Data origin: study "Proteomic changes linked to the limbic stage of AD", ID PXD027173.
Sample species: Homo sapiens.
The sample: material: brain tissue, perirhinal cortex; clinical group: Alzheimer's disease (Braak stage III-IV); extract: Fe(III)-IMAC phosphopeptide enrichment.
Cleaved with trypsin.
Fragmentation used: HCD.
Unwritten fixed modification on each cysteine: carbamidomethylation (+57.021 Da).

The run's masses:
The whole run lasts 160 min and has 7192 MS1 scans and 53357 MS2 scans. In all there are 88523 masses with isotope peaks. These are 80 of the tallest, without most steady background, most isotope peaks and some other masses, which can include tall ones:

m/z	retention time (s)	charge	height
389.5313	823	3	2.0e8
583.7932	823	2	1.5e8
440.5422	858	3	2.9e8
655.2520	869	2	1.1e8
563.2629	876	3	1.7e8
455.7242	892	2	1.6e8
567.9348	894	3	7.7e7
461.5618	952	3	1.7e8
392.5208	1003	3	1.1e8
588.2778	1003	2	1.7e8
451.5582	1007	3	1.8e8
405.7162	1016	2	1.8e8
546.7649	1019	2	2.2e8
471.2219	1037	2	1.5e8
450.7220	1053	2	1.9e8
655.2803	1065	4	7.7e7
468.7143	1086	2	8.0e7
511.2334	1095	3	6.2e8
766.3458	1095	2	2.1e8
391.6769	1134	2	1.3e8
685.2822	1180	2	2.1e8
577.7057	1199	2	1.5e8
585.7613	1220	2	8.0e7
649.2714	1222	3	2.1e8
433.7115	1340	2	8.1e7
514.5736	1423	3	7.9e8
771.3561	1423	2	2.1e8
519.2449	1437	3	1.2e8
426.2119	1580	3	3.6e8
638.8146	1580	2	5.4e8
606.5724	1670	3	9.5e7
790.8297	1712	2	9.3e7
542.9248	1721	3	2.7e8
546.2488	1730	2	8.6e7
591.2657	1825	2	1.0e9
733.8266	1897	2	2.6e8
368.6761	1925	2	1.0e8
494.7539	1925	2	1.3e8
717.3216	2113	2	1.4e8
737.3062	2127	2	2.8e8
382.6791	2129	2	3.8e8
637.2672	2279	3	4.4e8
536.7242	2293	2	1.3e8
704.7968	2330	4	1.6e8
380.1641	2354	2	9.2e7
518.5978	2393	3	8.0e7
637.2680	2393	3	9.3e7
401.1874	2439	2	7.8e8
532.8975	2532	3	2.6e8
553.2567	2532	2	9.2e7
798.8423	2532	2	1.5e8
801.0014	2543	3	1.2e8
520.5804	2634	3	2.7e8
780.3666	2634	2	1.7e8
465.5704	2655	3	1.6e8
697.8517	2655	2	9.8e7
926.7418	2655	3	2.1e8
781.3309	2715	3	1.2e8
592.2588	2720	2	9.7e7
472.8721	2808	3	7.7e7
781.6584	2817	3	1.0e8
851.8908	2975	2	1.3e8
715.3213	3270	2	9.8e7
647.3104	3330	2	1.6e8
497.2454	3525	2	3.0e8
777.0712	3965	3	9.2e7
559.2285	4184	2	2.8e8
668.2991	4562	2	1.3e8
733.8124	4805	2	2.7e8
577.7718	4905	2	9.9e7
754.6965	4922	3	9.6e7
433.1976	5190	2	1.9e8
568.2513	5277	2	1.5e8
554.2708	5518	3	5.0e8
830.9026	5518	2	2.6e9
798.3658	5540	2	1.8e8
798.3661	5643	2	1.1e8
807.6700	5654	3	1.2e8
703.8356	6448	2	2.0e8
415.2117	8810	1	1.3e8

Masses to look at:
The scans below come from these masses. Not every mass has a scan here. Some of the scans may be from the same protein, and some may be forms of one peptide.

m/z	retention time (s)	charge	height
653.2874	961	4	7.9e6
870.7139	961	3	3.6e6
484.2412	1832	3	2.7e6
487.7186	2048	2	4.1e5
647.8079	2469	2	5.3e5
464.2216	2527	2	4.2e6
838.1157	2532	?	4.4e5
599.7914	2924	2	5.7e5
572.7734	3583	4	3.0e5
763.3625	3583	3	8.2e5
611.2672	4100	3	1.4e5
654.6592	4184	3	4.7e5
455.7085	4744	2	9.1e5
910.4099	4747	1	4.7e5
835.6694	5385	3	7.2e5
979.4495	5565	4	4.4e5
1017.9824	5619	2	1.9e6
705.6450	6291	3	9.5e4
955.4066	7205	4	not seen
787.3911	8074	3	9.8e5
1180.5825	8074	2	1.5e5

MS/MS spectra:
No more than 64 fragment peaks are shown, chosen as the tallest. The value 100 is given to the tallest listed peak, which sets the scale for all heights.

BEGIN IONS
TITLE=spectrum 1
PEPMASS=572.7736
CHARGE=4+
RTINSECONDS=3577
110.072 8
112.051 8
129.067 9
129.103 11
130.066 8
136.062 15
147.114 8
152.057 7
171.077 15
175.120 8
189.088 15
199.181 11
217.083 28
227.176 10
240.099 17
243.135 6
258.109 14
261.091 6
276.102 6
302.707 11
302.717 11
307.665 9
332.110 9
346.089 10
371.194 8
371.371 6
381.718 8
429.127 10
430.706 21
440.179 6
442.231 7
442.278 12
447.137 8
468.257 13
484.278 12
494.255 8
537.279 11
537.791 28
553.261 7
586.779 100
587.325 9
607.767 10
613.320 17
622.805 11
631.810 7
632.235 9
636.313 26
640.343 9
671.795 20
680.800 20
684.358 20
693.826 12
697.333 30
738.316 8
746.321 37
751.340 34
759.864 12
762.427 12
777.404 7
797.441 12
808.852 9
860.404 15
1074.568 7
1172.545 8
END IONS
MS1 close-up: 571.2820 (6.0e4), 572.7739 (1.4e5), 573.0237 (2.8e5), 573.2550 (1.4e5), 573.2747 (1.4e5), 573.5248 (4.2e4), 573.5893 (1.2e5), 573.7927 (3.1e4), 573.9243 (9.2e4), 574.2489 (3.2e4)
What each peak is: [(746.321, "y(12)++"), (697.333, "y(12)-H3PO4++"), (430.706, "y(7)++"), (680.800, "y(11)++"), (684.358, "b(6)+"), (671.795, "y(11)-H2O++"), (613.320, "b(5)+"), (860.404, "y(7)+"), (468.257, "y(4)+"), (797.441, "b(7)+"), (484.278, "b(4)+"), (762.427, "y(7)-H3PO4+"), (537.279, "y(5)-H3PO4+"), (129.103, "y(1)-H2O+"), (199.181, "a(2)+"), (607.767, "y(10)-NH3++"), (227.176, "b(2)+"), (110.072, "H immonium"), (371.194, "internal-LEQ"), (147.114, "y(1)+"), (381.718, "y(7)-H3PO4++"), (631.810, "y(11)-H3PO4++"), (442.231, "internal-QEAL")]
Best hit: LLEQEALMEQQDPKS[Phospho]PSHK (0.98)
From: Formin-like protein 2 (FMNL2, Q96PY5)

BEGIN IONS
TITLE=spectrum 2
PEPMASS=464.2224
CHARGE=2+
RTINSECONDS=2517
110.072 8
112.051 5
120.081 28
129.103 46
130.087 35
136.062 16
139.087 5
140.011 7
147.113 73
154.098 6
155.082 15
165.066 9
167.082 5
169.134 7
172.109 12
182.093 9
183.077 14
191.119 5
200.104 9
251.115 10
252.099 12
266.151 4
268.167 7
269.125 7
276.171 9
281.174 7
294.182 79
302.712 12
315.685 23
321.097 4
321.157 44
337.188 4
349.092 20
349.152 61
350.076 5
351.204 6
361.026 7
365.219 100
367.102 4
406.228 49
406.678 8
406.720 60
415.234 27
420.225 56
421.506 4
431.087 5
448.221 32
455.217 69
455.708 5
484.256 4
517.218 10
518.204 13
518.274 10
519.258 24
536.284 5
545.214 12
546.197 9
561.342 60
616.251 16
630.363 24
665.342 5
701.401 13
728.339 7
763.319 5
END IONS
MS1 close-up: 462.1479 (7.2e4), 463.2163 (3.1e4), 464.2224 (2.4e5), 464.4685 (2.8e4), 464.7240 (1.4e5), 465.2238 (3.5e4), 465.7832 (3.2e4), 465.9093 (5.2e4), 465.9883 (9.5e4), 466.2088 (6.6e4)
What each peak is: [(365.219, "y(3)+"), (294.182, "y(2)+"), (147.113, "y(1)+"), (455.217, "prec-H2O++"), (561.342, "y(5)+"), (129.103, "y(1)-H2O+"), (130.087, "y(1)-NH3+"), (120.081, "F immonium"), (415.234, "prec-H3PO4++"), (630.363, "y(6)-H3PO4+"), (315.685, "y(6)-H3PO4++"), (349.092, "b(3)-H2O+"), (616.251, "b(6)-H2O+"), (183.077, "b(2)-NH3+"), (701.401, "y(7)-H3PO4+"), (172.109, "a(2)+"), (545.214, "b(5)-H2O+"), (546.197, "b(5)-NH3+"), (276.171, "y(2)-H2O+"), (182.093, "b(2)-H2O+"), (200.104, "b(2)+"), (268.167, "internal-PVA"), (728.339, "y(6)+"), (281.174, "y(5)++"), (269.125, "b(3)-H3PO4+"), (351.204, "y(7)-H3PO4++"), (455.708, "prec-NH3++"), (350.076, "b(3)-NH3+"), (536.284, "b(6)-H3PO4+"), (763.319, "b(7)-H2O+"), (367.102, "b(3)+")]
Best hit: QAS[Phospho]PVAFK (0.99)
From: Neuropeptide Y receptor type 1 (NPY1R, P25929)

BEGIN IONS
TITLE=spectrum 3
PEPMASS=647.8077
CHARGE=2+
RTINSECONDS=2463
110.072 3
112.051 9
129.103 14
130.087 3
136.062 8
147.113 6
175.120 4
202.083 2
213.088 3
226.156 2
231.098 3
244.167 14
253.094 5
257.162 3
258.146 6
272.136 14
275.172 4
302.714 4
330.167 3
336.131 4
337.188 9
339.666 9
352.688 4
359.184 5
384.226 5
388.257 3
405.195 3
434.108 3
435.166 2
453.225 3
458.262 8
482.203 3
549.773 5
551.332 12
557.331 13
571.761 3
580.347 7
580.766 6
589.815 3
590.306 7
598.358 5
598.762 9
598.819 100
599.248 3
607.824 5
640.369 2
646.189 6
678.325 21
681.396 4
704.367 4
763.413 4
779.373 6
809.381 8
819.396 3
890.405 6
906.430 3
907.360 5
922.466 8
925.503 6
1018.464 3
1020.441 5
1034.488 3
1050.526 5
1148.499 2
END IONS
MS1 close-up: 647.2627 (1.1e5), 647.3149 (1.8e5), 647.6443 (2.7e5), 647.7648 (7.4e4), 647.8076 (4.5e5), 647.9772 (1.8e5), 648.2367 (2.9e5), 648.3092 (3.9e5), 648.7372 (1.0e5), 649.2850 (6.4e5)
What each peak is: [(598.819, "prec-H3PO4++"), (129.103, "y(1)-H2O+"), (272.136, "b(2)+"), (922.466, "b(8)-H3PO4+"), (809.381, "b(7)-H3PO4+"), (925.503, "y(8)-H3PO4+"), (147.113, "y(1)+"), (258.146, "y(2)-NH3+"), (907.360, "b(7)+"), (1050.526, "b(9)-H3PO4+"), (1020.441, "b(8)+"), (275.172, "y(2)+"), (388.257, "y(3)+"), (405.195, "b(7)-H3PO4++"), (130.087, "y(1)-NH3+"), (257.162, "y(2)-H2O+"), (1148.499, "b(9)+")]
Best hit: RDPS[Phospho]LEEIQK (0.90)
From: Stathmin-4 (STMN4, Q9H169)

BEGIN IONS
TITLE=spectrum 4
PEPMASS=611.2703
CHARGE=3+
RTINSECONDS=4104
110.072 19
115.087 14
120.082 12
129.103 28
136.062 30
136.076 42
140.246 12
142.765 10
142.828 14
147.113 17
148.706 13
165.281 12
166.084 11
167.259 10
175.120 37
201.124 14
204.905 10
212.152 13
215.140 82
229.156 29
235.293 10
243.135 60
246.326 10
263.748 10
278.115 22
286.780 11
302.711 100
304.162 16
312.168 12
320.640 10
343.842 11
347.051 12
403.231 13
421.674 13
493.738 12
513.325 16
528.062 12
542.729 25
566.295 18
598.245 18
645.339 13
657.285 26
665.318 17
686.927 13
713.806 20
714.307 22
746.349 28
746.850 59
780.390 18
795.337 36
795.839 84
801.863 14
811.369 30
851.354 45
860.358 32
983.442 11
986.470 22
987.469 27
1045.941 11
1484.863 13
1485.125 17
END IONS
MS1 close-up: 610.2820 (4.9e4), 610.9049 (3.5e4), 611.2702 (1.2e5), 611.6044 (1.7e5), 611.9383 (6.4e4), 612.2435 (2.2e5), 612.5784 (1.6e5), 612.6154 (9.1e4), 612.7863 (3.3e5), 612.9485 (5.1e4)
What each peak is: [(215.140, "a(2)+"), (243.135, "b(2)+"), (136.076, "Y immonium"), (175.120, "y(1)+"), (795.337, "y(12)++"), (746.349, "y(12)-H3PO4++"), (987.469, "y(8)-H3PO4+ isotope"), (542.729, "y(8)++"), (986.470, "y(8)-H3PO4+"), (714.307, "y(11)++ isotope"), (713.806, "y(11)++"), (110.072, "H immonium"), (780.390, "y(6)+"), (566.295, "y(4)+"), (598.245, "y(9)-H2O++"), (304.162, "y(2)+"), (403.231, "y(3)+"), (493.738, "y(8)-H3PO4++")]
Best hit: IEYNVEHS[Phospho]VDYVER (0.99)
From: Syntaxin-1B (STX1B, P61266)

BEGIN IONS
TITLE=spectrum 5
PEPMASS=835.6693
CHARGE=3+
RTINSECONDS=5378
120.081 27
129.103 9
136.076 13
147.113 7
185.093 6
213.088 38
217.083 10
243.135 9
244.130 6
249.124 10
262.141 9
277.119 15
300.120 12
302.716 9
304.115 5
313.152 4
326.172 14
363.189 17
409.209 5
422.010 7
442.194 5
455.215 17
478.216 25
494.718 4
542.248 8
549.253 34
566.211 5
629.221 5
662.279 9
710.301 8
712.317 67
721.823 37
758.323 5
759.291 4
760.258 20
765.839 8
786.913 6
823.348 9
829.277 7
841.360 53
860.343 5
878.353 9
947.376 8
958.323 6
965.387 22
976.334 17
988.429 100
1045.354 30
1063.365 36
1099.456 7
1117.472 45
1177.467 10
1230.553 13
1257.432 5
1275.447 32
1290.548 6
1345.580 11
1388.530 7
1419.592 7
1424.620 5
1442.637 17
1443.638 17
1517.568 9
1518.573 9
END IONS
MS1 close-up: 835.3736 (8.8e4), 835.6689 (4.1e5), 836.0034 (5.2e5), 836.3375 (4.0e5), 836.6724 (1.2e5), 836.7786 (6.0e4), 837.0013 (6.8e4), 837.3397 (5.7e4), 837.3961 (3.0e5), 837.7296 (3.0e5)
What each peak is: [(988.429, "y(8)+"), (712.317, "y(6)+"), (841.360, "y(7)+"), (1117.472, "y(9)+"), (213.088, "internal-PD"), (721.823, "y(12)++"), (1063.365, "b(9)+"), (549.253, "y(5)+"), (1275.447, "b(11)+"), (1045.354, "b(9)-H2O+"), (120.081, "F immonium"), (478.216, "y(4)+"), (965.387, "b(9)-H3PO4+"), (760.258, "b(6)+"), (455.215, "internal-PDLE"), (1443.638, "y(12)+ isotope"), (1442.637, "y(12)+"), (976.334, "b(8)+"), (363.189, "y(3)+"), (277.119, "internal-EF"), (326.172, "internal-PDL"), (1230.553, "y(10)+"), (136.076, "Y immonium"), (300.120, "internal-SPD"), (1345.580, "y(11)+"), (217.083, "internal-SE"), (1177.467, "b(11)-H3PO4+"), (249.124, "internal-EF-CO"), (662.279, "b(6)-H3PO4+"), (129.103, "y(1)-H2O+"), (243.135, "internal-LE"), (1518.573, "b(13)+ isotope"), (262.141, "y(2)+"), (878.353, "b(8)-H3PO4+"), (823.348, "y(7)-H2O+"), (1517.568, "b(13)+"), (710.301, "b(13)-H3PO4++"), (147.113, "y(1)+"), (829.277, "b(7)-H2O+"), (1099.456, "y(9)-H2O+"), (1388.530, "b(12)+"), (1419.592, "b(13)-H3PO4+"), (185.093, "internal-SP"), (1290.548, "b(12)-H3PO4+"), (244.130, "b(2)+"), (958.323, "b(8)-H2O+"), (1424.620, "y(12)-H2O+"), (442.194, "b(4)-H3PO4+"), (1257.432, "b(11)-H2O+"), (304.115, "internal-SES"), (629.221, "b(11)-H2O++"), (313.152, "b(3)-H3PO4+"), (759.291, "b(13)++"), (494.718, "y(8)++")]
Best hit: KDS[Phospho]EGYSESPDLEFEYADTDK (0.99)
From: Striatin-interacting protein 1 (STRIP1, Q5VSL9)

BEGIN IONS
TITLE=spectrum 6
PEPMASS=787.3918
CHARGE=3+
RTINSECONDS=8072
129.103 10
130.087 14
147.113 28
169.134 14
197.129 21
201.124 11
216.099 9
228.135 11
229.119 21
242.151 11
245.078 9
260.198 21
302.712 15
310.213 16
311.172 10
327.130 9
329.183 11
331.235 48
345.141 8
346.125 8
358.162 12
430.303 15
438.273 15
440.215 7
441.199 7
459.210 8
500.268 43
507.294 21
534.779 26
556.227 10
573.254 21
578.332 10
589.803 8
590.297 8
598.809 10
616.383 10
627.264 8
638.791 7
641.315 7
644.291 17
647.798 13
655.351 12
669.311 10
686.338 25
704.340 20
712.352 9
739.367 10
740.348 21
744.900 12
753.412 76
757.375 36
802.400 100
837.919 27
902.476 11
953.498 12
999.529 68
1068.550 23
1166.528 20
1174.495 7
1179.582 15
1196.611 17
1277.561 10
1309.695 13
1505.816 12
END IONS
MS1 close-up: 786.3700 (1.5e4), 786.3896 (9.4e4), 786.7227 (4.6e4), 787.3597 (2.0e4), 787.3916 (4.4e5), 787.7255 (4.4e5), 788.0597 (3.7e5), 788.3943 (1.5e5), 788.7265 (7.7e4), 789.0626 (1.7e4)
What each peak is: [(802.400, "y(14)++"), (753.412, "y(14)-H3PO4++"), (999.529, "y(9)+"), (331.235, "y(3)+"), (500.268, "y(9)++"), (757.375, "b(7)+"), (147.113, "y(1)+"), (837.919, "y(15)++"), (534.779, "y(10)-H3PO4++"), (686.338, "b(6)+"), (1068.550, "y(10)-H3PO4+"), (573.254, "b(5)+"), (260.198, "y(2)+"), (229.119, "b(2)+"), (197.129, "internal-PV"), (740.348, "b(7)-NH3+"), (704.340, "y(12)++"), (1166.528, "y(10)+"), (1196.611, "y(11)-H3PO4+"), (310.213, "internal-PVL"), (438.273, "internal-PVLQ"), (430.303, "y(4)+"), (169.134, "internal-PV-CO"), (130.087, "y(1)-NH3+"), (1309.695, "y(12)-H3PO4+"), (647.798, "y(11)++"), (655.351, "y(12)-H3PO4++"), (1505.816, "y(14)-H3PO4+"), (953.498, "b(9)+"), (358.162, "b(3)+"), (228.135, "internal-NL"), (242.151, "internal-LQ"), (329.183, "internal-TNL"), (902.476, "y(8)+"), (201.124, "a(2)+"), (129.103, "y(1)-H2O+"), (1277.561, "y(11)-NH3+"), (556.227, "b(5)-NH3+"), (311.172, "internal-TNL-H2O"), (669.311, "b(6)-NH3+"), (598.809, "y(11)-H3PO4++"), (616.383, "y(5)+"), (739.367, "b(7)-H2O+"), (327.130, "internal-ETN-H2O"), (216.099, "internal-TN"), (245.078, "internal-DE"), (346.125, "internal-DET"), (345.141, "internal-ETN"), (459.210, "b(4)+"), (638.791, "y(11)-H2O++"), (441.199, "b(4)-H2O+")]
Best hit: LDETNLAPVLQS[Phospho]PDGNWVALK (0.99)
From: Rab effector MyRIP (MYRIP, Q8NFW9)

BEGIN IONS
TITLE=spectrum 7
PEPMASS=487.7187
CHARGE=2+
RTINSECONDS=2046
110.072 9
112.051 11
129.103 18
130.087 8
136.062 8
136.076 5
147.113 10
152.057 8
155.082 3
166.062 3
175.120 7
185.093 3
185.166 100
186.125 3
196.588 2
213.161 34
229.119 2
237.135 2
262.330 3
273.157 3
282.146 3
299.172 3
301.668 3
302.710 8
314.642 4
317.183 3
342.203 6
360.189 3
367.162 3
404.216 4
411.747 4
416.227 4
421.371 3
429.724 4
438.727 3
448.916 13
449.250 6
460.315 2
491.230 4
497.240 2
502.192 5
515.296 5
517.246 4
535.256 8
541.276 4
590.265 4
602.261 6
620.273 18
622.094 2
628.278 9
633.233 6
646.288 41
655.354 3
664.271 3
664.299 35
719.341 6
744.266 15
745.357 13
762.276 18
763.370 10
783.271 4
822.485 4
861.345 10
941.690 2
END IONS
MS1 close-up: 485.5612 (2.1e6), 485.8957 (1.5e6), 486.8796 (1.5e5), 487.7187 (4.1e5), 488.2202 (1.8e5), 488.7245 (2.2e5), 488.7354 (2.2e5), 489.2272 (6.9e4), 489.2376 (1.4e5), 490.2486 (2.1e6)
What each peak is: [(185.166, "a(2)+"), (664.299, "y(6)-H3PO4+"), (213.161, "b(2)+"), (129.103, "y(1)-H2O+"), (762.276, "y(6)+"), (744.266, "y(6)-H2O+"), (763.370, "y(7)-H3PO4+"), (147.113, "y(1)+"), (861.345, "y(7)+"), (535.256, "y(5)-H3PO4+"), (130.087, "y(1)-NH3+"), (633.233, "y(5)+"), (342.203, "b(3)+"), (502.192, "y(4)+"), (404.216, "y(4)-H3PO4+"), (317.183, "y(3)-H3PO4+"), (438.727, "prec-H3PO4++"), (229.119, "internal-VE")]
Best hit: IVEMSTS[Phospho]K (0.45) / IVEMS[Phospho]TSK (0.30) / IVEMST[Phospho]SK (0.20)
From: Eukaryotic translation initiation factor 5A-1 (EIF5A, P63241) (or a close relative)

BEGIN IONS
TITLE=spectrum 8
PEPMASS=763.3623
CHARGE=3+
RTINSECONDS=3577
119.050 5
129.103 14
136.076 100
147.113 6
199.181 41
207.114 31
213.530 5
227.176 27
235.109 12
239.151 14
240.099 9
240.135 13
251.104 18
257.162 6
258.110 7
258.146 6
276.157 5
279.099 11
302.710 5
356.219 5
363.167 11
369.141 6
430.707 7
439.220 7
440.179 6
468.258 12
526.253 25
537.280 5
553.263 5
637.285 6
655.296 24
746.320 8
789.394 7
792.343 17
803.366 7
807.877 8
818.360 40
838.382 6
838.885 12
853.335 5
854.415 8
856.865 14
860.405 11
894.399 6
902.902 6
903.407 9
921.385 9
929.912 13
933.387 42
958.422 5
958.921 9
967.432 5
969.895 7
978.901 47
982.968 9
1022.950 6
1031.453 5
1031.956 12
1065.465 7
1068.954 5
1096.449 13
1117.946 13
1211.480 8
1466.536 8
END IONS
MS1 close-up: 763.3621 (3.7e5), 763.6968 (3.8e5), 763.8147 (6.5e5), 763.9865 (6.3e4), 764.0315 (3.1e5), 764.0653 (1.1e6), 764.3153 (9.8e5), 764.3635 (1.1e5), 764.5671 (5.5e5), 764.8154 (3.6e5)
Same neutral mass as scan 1, in a different charge state and at about the same time. The peaks in common include that scan's b(2)+, y(1)+, y(4)+, y(7)+, y(7)++ and y(12)++.
What each peak is: [(199.181, "a(2)+"), (227.176, "b(2)+"), (129.103, "y(1)-H2O+"), (468.258, "y(4)+"), (838.885, "y(14)++ isotope"), (860.405, "y(7)+"), (903.407, "y(15)++ isotope"), (746.320, "y(12)++"), (430.707, "y(7)++"), (789.394, "y(14)-H3PO4++"), (838.382, "y(14)++"), (1022.950, "y(17)-NH3++"), (147.113, "y(1)+"), (902.902, "y(15)++"), (356.219, "b(3)+"), (537.280, "y(5)-H3PO4+"), (1031.453, "y(17)++")]
Best hit: LLEQEALMEQQDPKS[Phospho]PSHK (0.98)
From: Formin-like protein 2 (FMNL2, Q96PY5)

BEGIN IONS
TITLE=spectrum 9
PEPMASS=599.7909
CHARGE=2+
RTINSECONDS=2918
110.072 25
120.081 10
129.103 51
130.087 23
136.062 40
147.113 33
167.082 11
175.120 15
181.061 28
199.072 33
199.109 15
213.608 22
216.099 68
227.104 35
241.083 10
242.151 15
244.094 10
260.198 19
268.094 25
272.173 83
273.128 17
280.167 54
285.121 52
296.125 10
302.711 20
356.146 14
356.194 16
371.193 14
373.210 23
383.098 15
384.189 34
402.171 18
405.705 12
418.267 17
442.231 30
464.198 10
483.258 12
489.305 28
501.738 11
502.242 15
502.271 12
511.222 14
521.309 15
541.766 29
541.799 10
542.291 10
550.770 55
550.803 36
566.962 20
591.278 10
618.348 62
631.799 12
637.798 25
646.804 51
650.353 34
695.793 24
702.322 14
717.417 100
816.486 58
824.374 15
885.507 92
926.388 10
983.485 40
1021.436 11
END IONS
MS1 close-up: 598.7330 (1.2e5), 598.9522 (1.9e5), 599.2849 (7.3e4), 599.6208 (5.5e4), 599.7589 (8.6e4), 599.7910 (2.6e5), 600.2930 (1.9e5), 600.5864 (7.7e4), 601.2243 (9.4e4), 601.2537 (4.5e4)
What each peak is: [(717.417, "y(7)+"), (885.507, "y(9)-H3PO4+"), (216.099, "b(2)+"), (618.348, "y(6)+"), (816.486, "y(8)+"), (285.121, "b(3)-H3PO4+"), (129.103, "y(1)-H2O+"), (983.485, "y(9)+"), (550.803, "prec-H3PO4++"), (384.189, "b(4)-H3PO4+"), (147.113, "y(1)+"), (199.072, "b(2)-NH3+"), (489.305, "y(5)+"), (130.087, "y(1)-NH3+"), (260.198, "y(2)+"), (418.267, "y(4)+"), (383.098, "b(3)+"), (483.258, "b(5)-H3PO4+"), (591.278, "prec-NH3++")]
Best hit: SQS[Phospho]VVEAGTLK (0.99)
From: Clavesin-1 (CLVS1, Q8IUQ0)

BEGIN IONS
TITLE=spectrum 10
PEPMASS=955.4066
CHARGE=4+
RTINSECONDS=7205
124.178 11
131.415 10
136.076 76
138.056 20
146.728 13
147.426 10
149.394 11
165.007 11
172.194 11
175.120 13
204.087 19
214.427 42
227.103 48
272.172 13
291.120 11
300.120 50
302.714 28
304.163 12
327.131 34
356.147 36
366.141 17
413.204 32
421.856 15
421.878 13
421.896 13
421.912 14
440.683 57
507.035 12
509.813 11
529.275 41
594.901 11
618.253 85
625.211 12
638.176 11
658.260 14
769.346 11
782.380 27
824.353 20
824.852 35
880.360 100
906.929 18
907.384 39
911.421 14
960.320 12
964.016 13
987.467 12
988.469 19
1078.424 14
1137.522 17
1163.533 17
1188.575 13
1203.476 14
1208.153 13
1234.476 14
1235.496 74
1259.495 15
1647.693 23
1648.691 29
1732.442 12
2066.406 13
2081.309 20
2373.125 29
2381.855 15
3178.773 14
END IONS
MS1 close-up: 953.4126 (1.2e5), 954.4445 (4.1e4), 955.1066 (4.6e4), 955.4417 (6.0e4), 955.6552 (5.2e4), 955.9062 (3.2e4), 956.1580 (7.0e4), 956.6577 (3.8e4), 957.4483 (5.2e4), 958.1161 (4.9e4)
What each peak is: -
Best hit: unidentified

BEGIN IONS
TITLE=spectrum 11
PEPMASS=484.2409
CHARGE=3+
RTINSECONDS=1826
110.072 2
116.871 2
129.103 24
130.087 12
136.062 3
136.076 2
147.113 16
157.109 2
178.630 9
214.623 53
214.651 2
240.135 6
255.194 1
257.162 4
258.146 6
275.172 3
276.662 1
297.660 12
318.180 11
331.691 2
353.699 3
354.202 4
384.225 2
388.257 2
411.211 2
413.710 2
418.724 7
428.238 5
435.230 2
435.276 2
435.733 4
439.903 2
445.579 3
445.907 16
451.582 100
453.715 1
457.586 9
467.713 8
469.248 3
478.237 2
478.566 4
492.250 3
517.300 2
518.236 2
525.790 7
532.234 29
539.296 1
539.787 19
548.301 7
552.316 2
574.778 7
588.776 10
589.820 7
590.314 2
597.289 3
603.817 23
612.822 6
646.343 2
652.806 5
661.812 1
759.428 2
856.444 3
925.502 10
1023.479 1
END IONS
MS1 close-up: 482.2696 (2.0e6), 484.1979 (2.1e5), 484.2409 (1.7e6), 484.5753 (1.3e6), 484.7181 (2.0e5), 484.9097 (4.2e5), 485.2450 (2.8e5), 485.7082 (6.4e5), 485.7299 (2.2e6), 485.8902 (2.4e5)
Against scan 3, the neutral mass is about 156.10 Da heavier. Recurring here: scan 3's y(1)+, y(2)+ and y(3)+. Moved by the same mass: scan 3's b(2)+ to 428.238 (b(3)+ here).
What each peak is: [(451.582, "prec-H3PO4+++"), (214.623, "b(3)++"), (532.234, "b(8)++"), (129.103, "y(1)-H2O+"), (603.817, "b(10)-H3PO4++"), (539.787, "b(9)-H3PO4++"), (147.113, "y(1)+"), (297.660, "b(5)-H3PO4++"), (130.087, "y(1)-NH3+"), (588.776, "b(9)++"), (925.502, "y(8)-H3PO4+"), (467.713, "b(7)++"), (418.724, "b(7)-H3PO4++"), (258.146, "y(2)-NH3+"), (428.238, "b(3)+"), (652.806, "b(10)++"), (478.566, "prec-NH3+++"), (354.202, "b(6)-H3PO4++"), (257.162, "y(2)-H2O+"), (275.172, "y(2)+"), (411.211, "b(3)-NH3+"), (478.237, "prec-H2O+++"), (759.428, "y(6)+"), (388.257, "y(3)+"), (646.343, "y(5)+"), (517.300, "y(4)+"), (157.109, "b(2)++"), (1023.479, "y(8)+")]
Best hit: RRDPS[Phospho]LEEIQK (0.99)
From: Stathmin-4 (STMN4, Q9H169)

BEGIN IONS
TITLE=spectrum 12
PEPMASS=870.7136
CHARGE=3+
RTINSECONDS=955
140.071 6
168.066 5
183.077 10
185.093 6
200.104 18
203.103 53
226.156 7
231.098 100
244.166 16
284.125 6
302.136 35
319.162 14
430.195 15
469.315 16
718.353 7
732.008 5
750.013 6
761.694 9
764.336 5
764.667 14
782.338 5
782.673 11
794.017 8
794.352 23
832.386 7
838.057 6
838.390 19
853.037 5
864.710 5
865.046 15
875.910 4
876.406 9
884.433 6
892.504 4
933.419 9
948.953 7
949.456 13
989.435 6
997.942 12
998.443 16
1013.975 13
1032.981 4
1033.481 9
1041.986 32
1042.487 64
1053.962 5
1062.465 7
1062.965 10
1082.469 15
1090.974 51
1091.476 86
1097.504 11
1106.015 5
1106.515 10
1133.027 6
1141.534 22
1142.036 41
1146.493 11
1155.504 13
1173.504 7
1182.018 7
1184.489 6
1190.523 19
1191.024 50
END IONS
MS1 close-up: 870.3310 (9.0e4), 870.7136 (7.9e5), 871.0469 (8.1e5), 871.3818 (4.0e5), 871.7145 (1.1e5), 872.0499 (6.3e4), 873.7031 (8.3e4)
What each peak is: [(231.098, "b(2)+"), (1091.476, "y(19)++ isotope"), (1042.487, "y(19)-H3PO4++ isotope"), (203.103, "a(2)+"), (1090.974, "y(19)++"), (1191.024, "y(21)++ isotope"), (1142.036, "y(21)-H3PO4++ isotope"), (302.136, "b(3)+"), (1041.986, "y(19)-H3PO4++"), (1141.534, "y(21)-H3PO4++"), (1190.523, "y(21)++"), (200.104, "internal-AQ"), (244.166, "y(2)+"), (998.443, "y(17)++ isotope"), (469.315, "y(4)+"), (430.195, "b(4)+"), (865.046, "prec-NH3+++"), (1082.469, "y(19)-NH3++"), (949.456, "y(17)-H3PO4++ isotope"), (997.942, "y(17)++"), (1146.493, "y(20)-NH3++"), (1106.515, "y(20)-H3PO4++ isotope"), (1062.965, "y(18)++ isotope"), (933.419, "y(16)++"), (876.406, "y(15)++ isotope"), (794.017, "y(21)+++"), (718.353, "y(12)++"), (226.156, "y(2)-H2O+"), (1062.465, "y(18)++"), (1182.018, "y(21)-NH3++"), (948.953, "y(17)-H3PO4++"), (284.125, "b(3)-H2O+"), (884.433, "y(16)-H3PO4++"), (838.057, "prec-H3PO4+++"), (989.435, "y(17)-NH3++"), (864.710, "prec-H2O+++"), (1106.015, "y(20)-H3PO4++"), (892.504, "y(7)+"), (875.910, "y(15)++")]
Best hit: TEAQGEEDDAEGQDQDKKS[Phospho]PKPK (0.99)
From: Isoform 2 of AP-3 complex subunit delta-1 (AP3D1, O14617-2) (or a close relative)

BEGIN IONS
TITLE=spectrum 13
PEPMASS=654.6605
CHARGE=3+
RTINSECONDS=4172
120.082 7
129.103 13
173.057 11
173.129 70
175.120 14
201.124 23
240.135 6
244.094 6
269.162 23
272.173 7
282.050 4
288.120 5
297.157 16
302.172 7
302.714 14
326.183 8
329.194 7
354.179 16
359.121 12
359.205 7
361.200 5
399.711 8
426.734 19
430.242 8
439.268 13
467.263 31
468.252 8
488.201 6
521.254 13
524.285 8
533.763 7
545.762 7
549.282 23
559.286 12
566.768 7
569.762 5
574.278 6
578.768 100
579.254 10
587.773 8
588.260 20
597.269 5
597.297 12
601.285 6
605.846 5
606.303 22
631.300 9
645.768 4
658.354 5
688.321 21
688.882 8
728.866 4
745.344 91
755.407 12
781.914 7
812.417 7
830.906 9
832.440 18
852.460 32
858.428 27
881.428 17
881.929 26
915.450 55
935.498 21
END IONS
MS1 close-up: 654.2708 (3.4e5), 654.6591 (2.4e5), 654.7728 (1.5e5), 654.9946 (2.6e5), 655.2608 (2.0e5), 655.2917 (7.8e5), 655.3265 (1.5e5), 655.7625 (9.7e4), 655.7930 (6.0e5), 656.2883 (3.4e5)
What each peak is: [(173.129, "a(2)+"), (852.460, "y(8)+"), (881.929, "y(16)++ isotope"), (201.124, "b(2)+"), (935.498, "y(9)-H3PO4+"), (688.321, "b(7)+"), (426.734, "y(8)++"), (832.440, "y(16)-H3PO4++"), (881.428, "y(16)++"), (175.120, "y(1)+"), (755.407, "y(7)+"), (559.286, "y(5)+"), (830.906, "y(15)++"), (468.252, "y(9)-H3PO4++"), (430.242, "y(4)+"), (688.882, "y(13)-H3PO4++"), (302.172, "b(3)+"), (359.205, "y(3)+"), (781.914, "y(15)-H3PO4++"), (658.354, "y(6)+"), (288.120, "internal-TGE"), (728.866, "y(13)-H2O++")]
Best hit: SITGEEALKT[Phospho]PPVEAPSR (0.99)
From: Rab effector MyRIP (MYRIP, Q8NFW9)

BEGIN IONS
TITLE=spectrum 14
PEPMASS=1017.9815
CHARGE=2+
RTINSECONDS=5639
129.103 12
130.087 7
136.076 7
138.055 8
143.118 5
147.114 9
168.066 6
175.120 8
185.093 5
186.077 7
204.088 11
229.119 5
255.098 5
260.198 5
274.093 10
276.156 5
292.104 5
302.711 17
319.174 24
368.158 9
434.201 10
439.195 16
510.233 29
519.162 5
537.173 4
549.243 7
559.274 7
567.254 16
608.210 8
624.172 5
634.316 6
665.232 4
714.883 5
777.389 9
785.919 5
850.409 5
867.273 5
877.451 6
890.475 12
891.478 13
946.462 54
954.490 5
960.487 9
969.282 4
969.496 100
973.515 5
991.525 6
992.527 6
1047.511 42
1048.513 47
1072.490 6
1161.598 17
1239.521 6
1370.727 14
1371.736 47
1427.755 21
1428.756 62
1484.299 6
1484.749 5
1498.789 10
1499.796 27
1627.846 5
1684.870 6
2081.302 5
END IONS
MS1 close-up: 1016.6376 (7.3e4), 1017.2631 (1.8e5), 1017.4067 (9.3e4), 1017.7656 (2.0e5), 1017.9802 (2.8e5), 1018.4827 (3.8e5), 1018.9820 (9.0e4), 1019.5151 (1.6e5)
What each peak is: [(946.462, "y(9)+"), (1048.513, "y(10)+ isotope"), (1047.511, "y(10)+"), (510.233, "b(7)-H3PO4+"), (319.174, "y(3)+"), (1427.755, "y(14)+"), (439.195, "b(6)-H3PO4+"), (567.254, "b(8)-H3PO4+"), (1370.727, "y(13)+"), (891.478, "b(11)-H3PO4+ isotope"), (890.475, "b(11)-H3PO4+"), (1498.789, "y(15)+"), (434.201, "y(4)+"), (368.158, "b(5)-H3PO4+"), (777.389, "b(10)-H3PO4+"), (175.120, "y(1)+"), (608.210, "b(7)+"), (991.525, "b(12)-H3PO4+"), (992.527, "b(12)-H3PO4+ isotope"), (634.316, "y(6)+"), (877.451, "y(19)-NH3++"), (519.162, "b(6)-H2O+"), (537.173, "b(6)+"), (665.232, "b(8)+")]
Best hit: S[Phospho]PSGGAAGPLLTPSQSLDGSR (0.65) / SPS[Phospho]GGAAGPLLTPSQSLDGSR (0.35)
From: BTB/POZ domain-containing protein KCTD12 (KCTD12, Q96CX2)

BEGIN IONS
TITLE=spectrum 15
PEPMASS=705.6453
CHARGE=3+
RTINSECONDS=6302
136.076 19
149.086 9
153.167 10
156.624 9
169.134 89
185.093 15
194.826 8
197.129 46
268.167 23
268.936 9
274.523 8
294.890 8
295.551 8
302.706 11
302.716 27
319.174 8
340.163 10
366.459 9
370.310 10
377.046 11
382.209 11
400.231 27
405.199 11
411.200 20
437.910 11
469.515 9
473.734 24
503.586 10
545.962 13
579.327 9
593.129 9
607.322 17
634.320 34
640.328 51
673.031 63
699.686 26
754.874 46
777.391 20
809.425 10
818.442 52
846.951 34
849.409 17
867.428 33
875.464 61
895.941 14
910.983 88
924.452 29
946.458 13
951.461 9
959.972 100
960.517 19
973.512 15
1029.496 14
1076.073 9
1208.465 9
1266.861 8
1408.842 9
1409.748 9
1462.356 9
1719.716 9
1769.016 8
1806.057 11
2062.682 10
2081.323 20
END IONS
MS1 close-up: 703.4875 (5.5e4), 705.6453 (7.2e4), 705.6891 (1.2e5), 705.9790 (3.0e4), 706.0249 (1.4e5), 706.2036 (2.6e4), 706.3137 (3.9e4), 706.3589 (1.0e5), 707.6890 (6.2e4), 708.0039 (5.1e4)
What each peak is: [(634.320, "y(6)+"), (473.734, "y(9)++"), (777.391, "b(10)-H3PO4+"), (849.409, "y(8)+"), (185.093, "b(2)+"), (1029.496, "y(10)-H3PO4+"), (946.458, "y(9)+"), (1409.748, "y(14)-H3PO4+"), (319.174, "y(3)+")]
Best hit: SPS[Phospho]GGAAGPLLT[Phospho]PSQSLDGSR (0.55) / S[Phospho]PSGGAAGPLLT[Phospho]PSQSLDGSR (0.35)
From: BTB/POZ domain-containing protein KCTD12 (KCTD12, Q96CX2)

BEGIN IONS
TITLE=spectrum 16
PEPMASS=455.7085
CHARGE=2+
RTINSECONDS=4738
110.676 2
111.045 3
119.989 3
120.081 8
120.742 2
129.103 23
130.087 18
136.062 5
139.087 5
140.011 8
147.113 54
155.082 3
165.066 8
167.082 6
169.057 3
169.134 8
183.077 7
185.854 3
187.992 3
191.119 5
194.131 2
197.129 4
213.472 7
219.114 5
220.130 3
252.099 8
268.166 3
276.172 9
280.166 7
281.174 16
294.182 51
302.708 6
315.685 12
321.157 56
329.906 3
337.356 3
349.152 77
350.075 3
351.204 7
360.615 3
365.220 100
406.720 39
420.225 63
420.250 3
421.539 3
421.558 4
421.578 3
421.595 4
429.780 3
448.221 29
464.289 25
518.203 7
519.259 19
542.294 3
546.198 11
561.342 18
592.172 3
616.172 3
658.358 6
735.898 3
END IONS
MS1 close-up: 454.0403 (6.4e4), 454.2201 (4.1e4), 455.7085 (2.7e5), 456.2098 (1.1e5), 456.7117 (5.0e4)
Against scan 2, this peptide measures about 17.03 Da lighter. Shared peaks include scan 2's y(1)+, y(2)+, y(3)+, y(5)+ and y(5)++. Shifted by that mass: that scan's b(2)+ to 183.077, b(3)+ to 350.075.
What each peak is: [(365.220, "y(3)+"), (349.152, "b(4)-H3PO4+"), (147.113, "y(1)+"), (294.182, "y(2)+"), (406.720, "prec-H3PO4++"), (448.221, "b(5)-H3PO4+"), (464.289, "y(4)+"), (129.103, "y(1)-H2O+"), (519.259, "b(6)-H3PO4+"), (130.087, "y(1)-NH3+"), (561.342, "y(5)+"), (281.174, "y(5)++"), (315.685, "y(6)-H3PO4++"), (546.198, "b(5)+"), (276.172, "y(2)-H2O+"), (120.081, "F immonium"), (165.066, "b(2)-H2O+"), (252.099, "b(3)-H3PO4+"), (169.134, "internal-PV-CO"), (183.077, "b(2)+"), (351.204, "y(7)-H3PO4++"), (518.203, "a(5)+"), (191.119, "internal-AF-CO"), (219.114, "internal-AF"), (197.129, "internal-PV"), (350.075, "b(3)+"), (268.166, "internal-PVA"), (155.082, "a(2)+")]
Best hit: [Gln->pyro-Glu]-QAS[Phospho]PVAFK (0.99)
From: Neuropeptide Y receptor type 1 (NPY1R, P25929)

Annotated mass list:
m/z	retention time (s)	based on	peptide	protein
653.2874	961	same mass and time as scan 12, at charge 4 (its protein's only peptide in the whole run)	TEAQGEEDDAEGQDQDKKS[Phospho]PKPK	AP3D1 (or a close relative) (rests on one peptide)
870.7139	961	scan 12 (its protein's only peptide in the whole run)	TEAQGEEDDAEGQDQDKKS[Phospho]PKPK	AP3D1 (or a close relative) (rests on one peptide)
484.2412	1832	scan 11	RRDPS[Phospho]LEEIQK	STMN4
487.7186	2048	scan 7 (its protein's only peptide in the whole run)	IVEMSTS[Phospho]K (site uncertain)	EIF5A (or a close relative) (rests on one peptide)
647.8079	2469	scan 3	RDPS[Phospho]LEEIQK	STMN4
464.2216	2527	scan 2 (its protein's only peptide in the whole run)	QAS[Phospho]PVAFK	NPY1R (rests on one peptide)
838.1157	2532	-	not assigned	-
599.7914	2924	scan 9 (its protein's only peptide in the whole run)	SQS[Phospho]VVEAGTLK	CLVS1 (rests on one peptide)
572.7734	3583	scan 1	LLEQEALMEQQDPKS[Phospho]PSHK	FMNL2
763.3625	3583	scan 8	LLEQEALMEQQDPKS[Phospho]PSHK	FMNL2
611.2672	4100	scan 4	IEYNVEHS[Phospho]VDYVER	STX1B
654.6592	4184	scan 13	SITGEEALKT[Phospho]PPVEAPSR	MYRIP
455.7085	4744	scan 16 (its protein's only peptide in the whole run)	[Gln->pyro-Glu]-QAS[Phospho]PVAFK	NPY1R (rests on one peptide)
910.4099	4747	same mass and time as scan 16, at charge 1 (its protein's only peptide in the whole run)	[Gln->pyro-Glu]-QAS[Phospho]PVAFK	NPY1R (rests on one peptide)
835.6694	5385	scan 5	KDS[Phospho]EGYSESPDLEFEYADTDK	STRIP1
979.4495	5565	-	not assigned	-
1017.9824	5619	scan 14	S[Phospho]PSGGAAGPLLTPSQSLDGSR (site uncertain)	KCTD12
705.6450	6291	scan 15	SPS[Phospho]GGAAGPLLT[Phospho]PSQSLDGSR (site uncertain)	KCTD12
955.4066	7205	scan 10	not assigned	-
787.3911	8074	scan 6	LDETNLAPVLQS[Phospho]PDGNWVALK	MYRIP
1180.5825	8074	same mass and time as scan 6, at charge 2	LDETNLAPVLQS[Phospho]PDGNWVALK	MYRIP

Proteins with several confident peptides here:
- Scans 3 and 11: 2 peptides of Stathmin-4 (STMN4, Q9H169). These scans cover residues 86-96 of its 189 residues.
- Scans 6 and 13: 2 peptides of Rab effector MyRIP (MYRIP, Q8NFW9). These scans cover residues 298-315 and 339-359 of its 859 residues.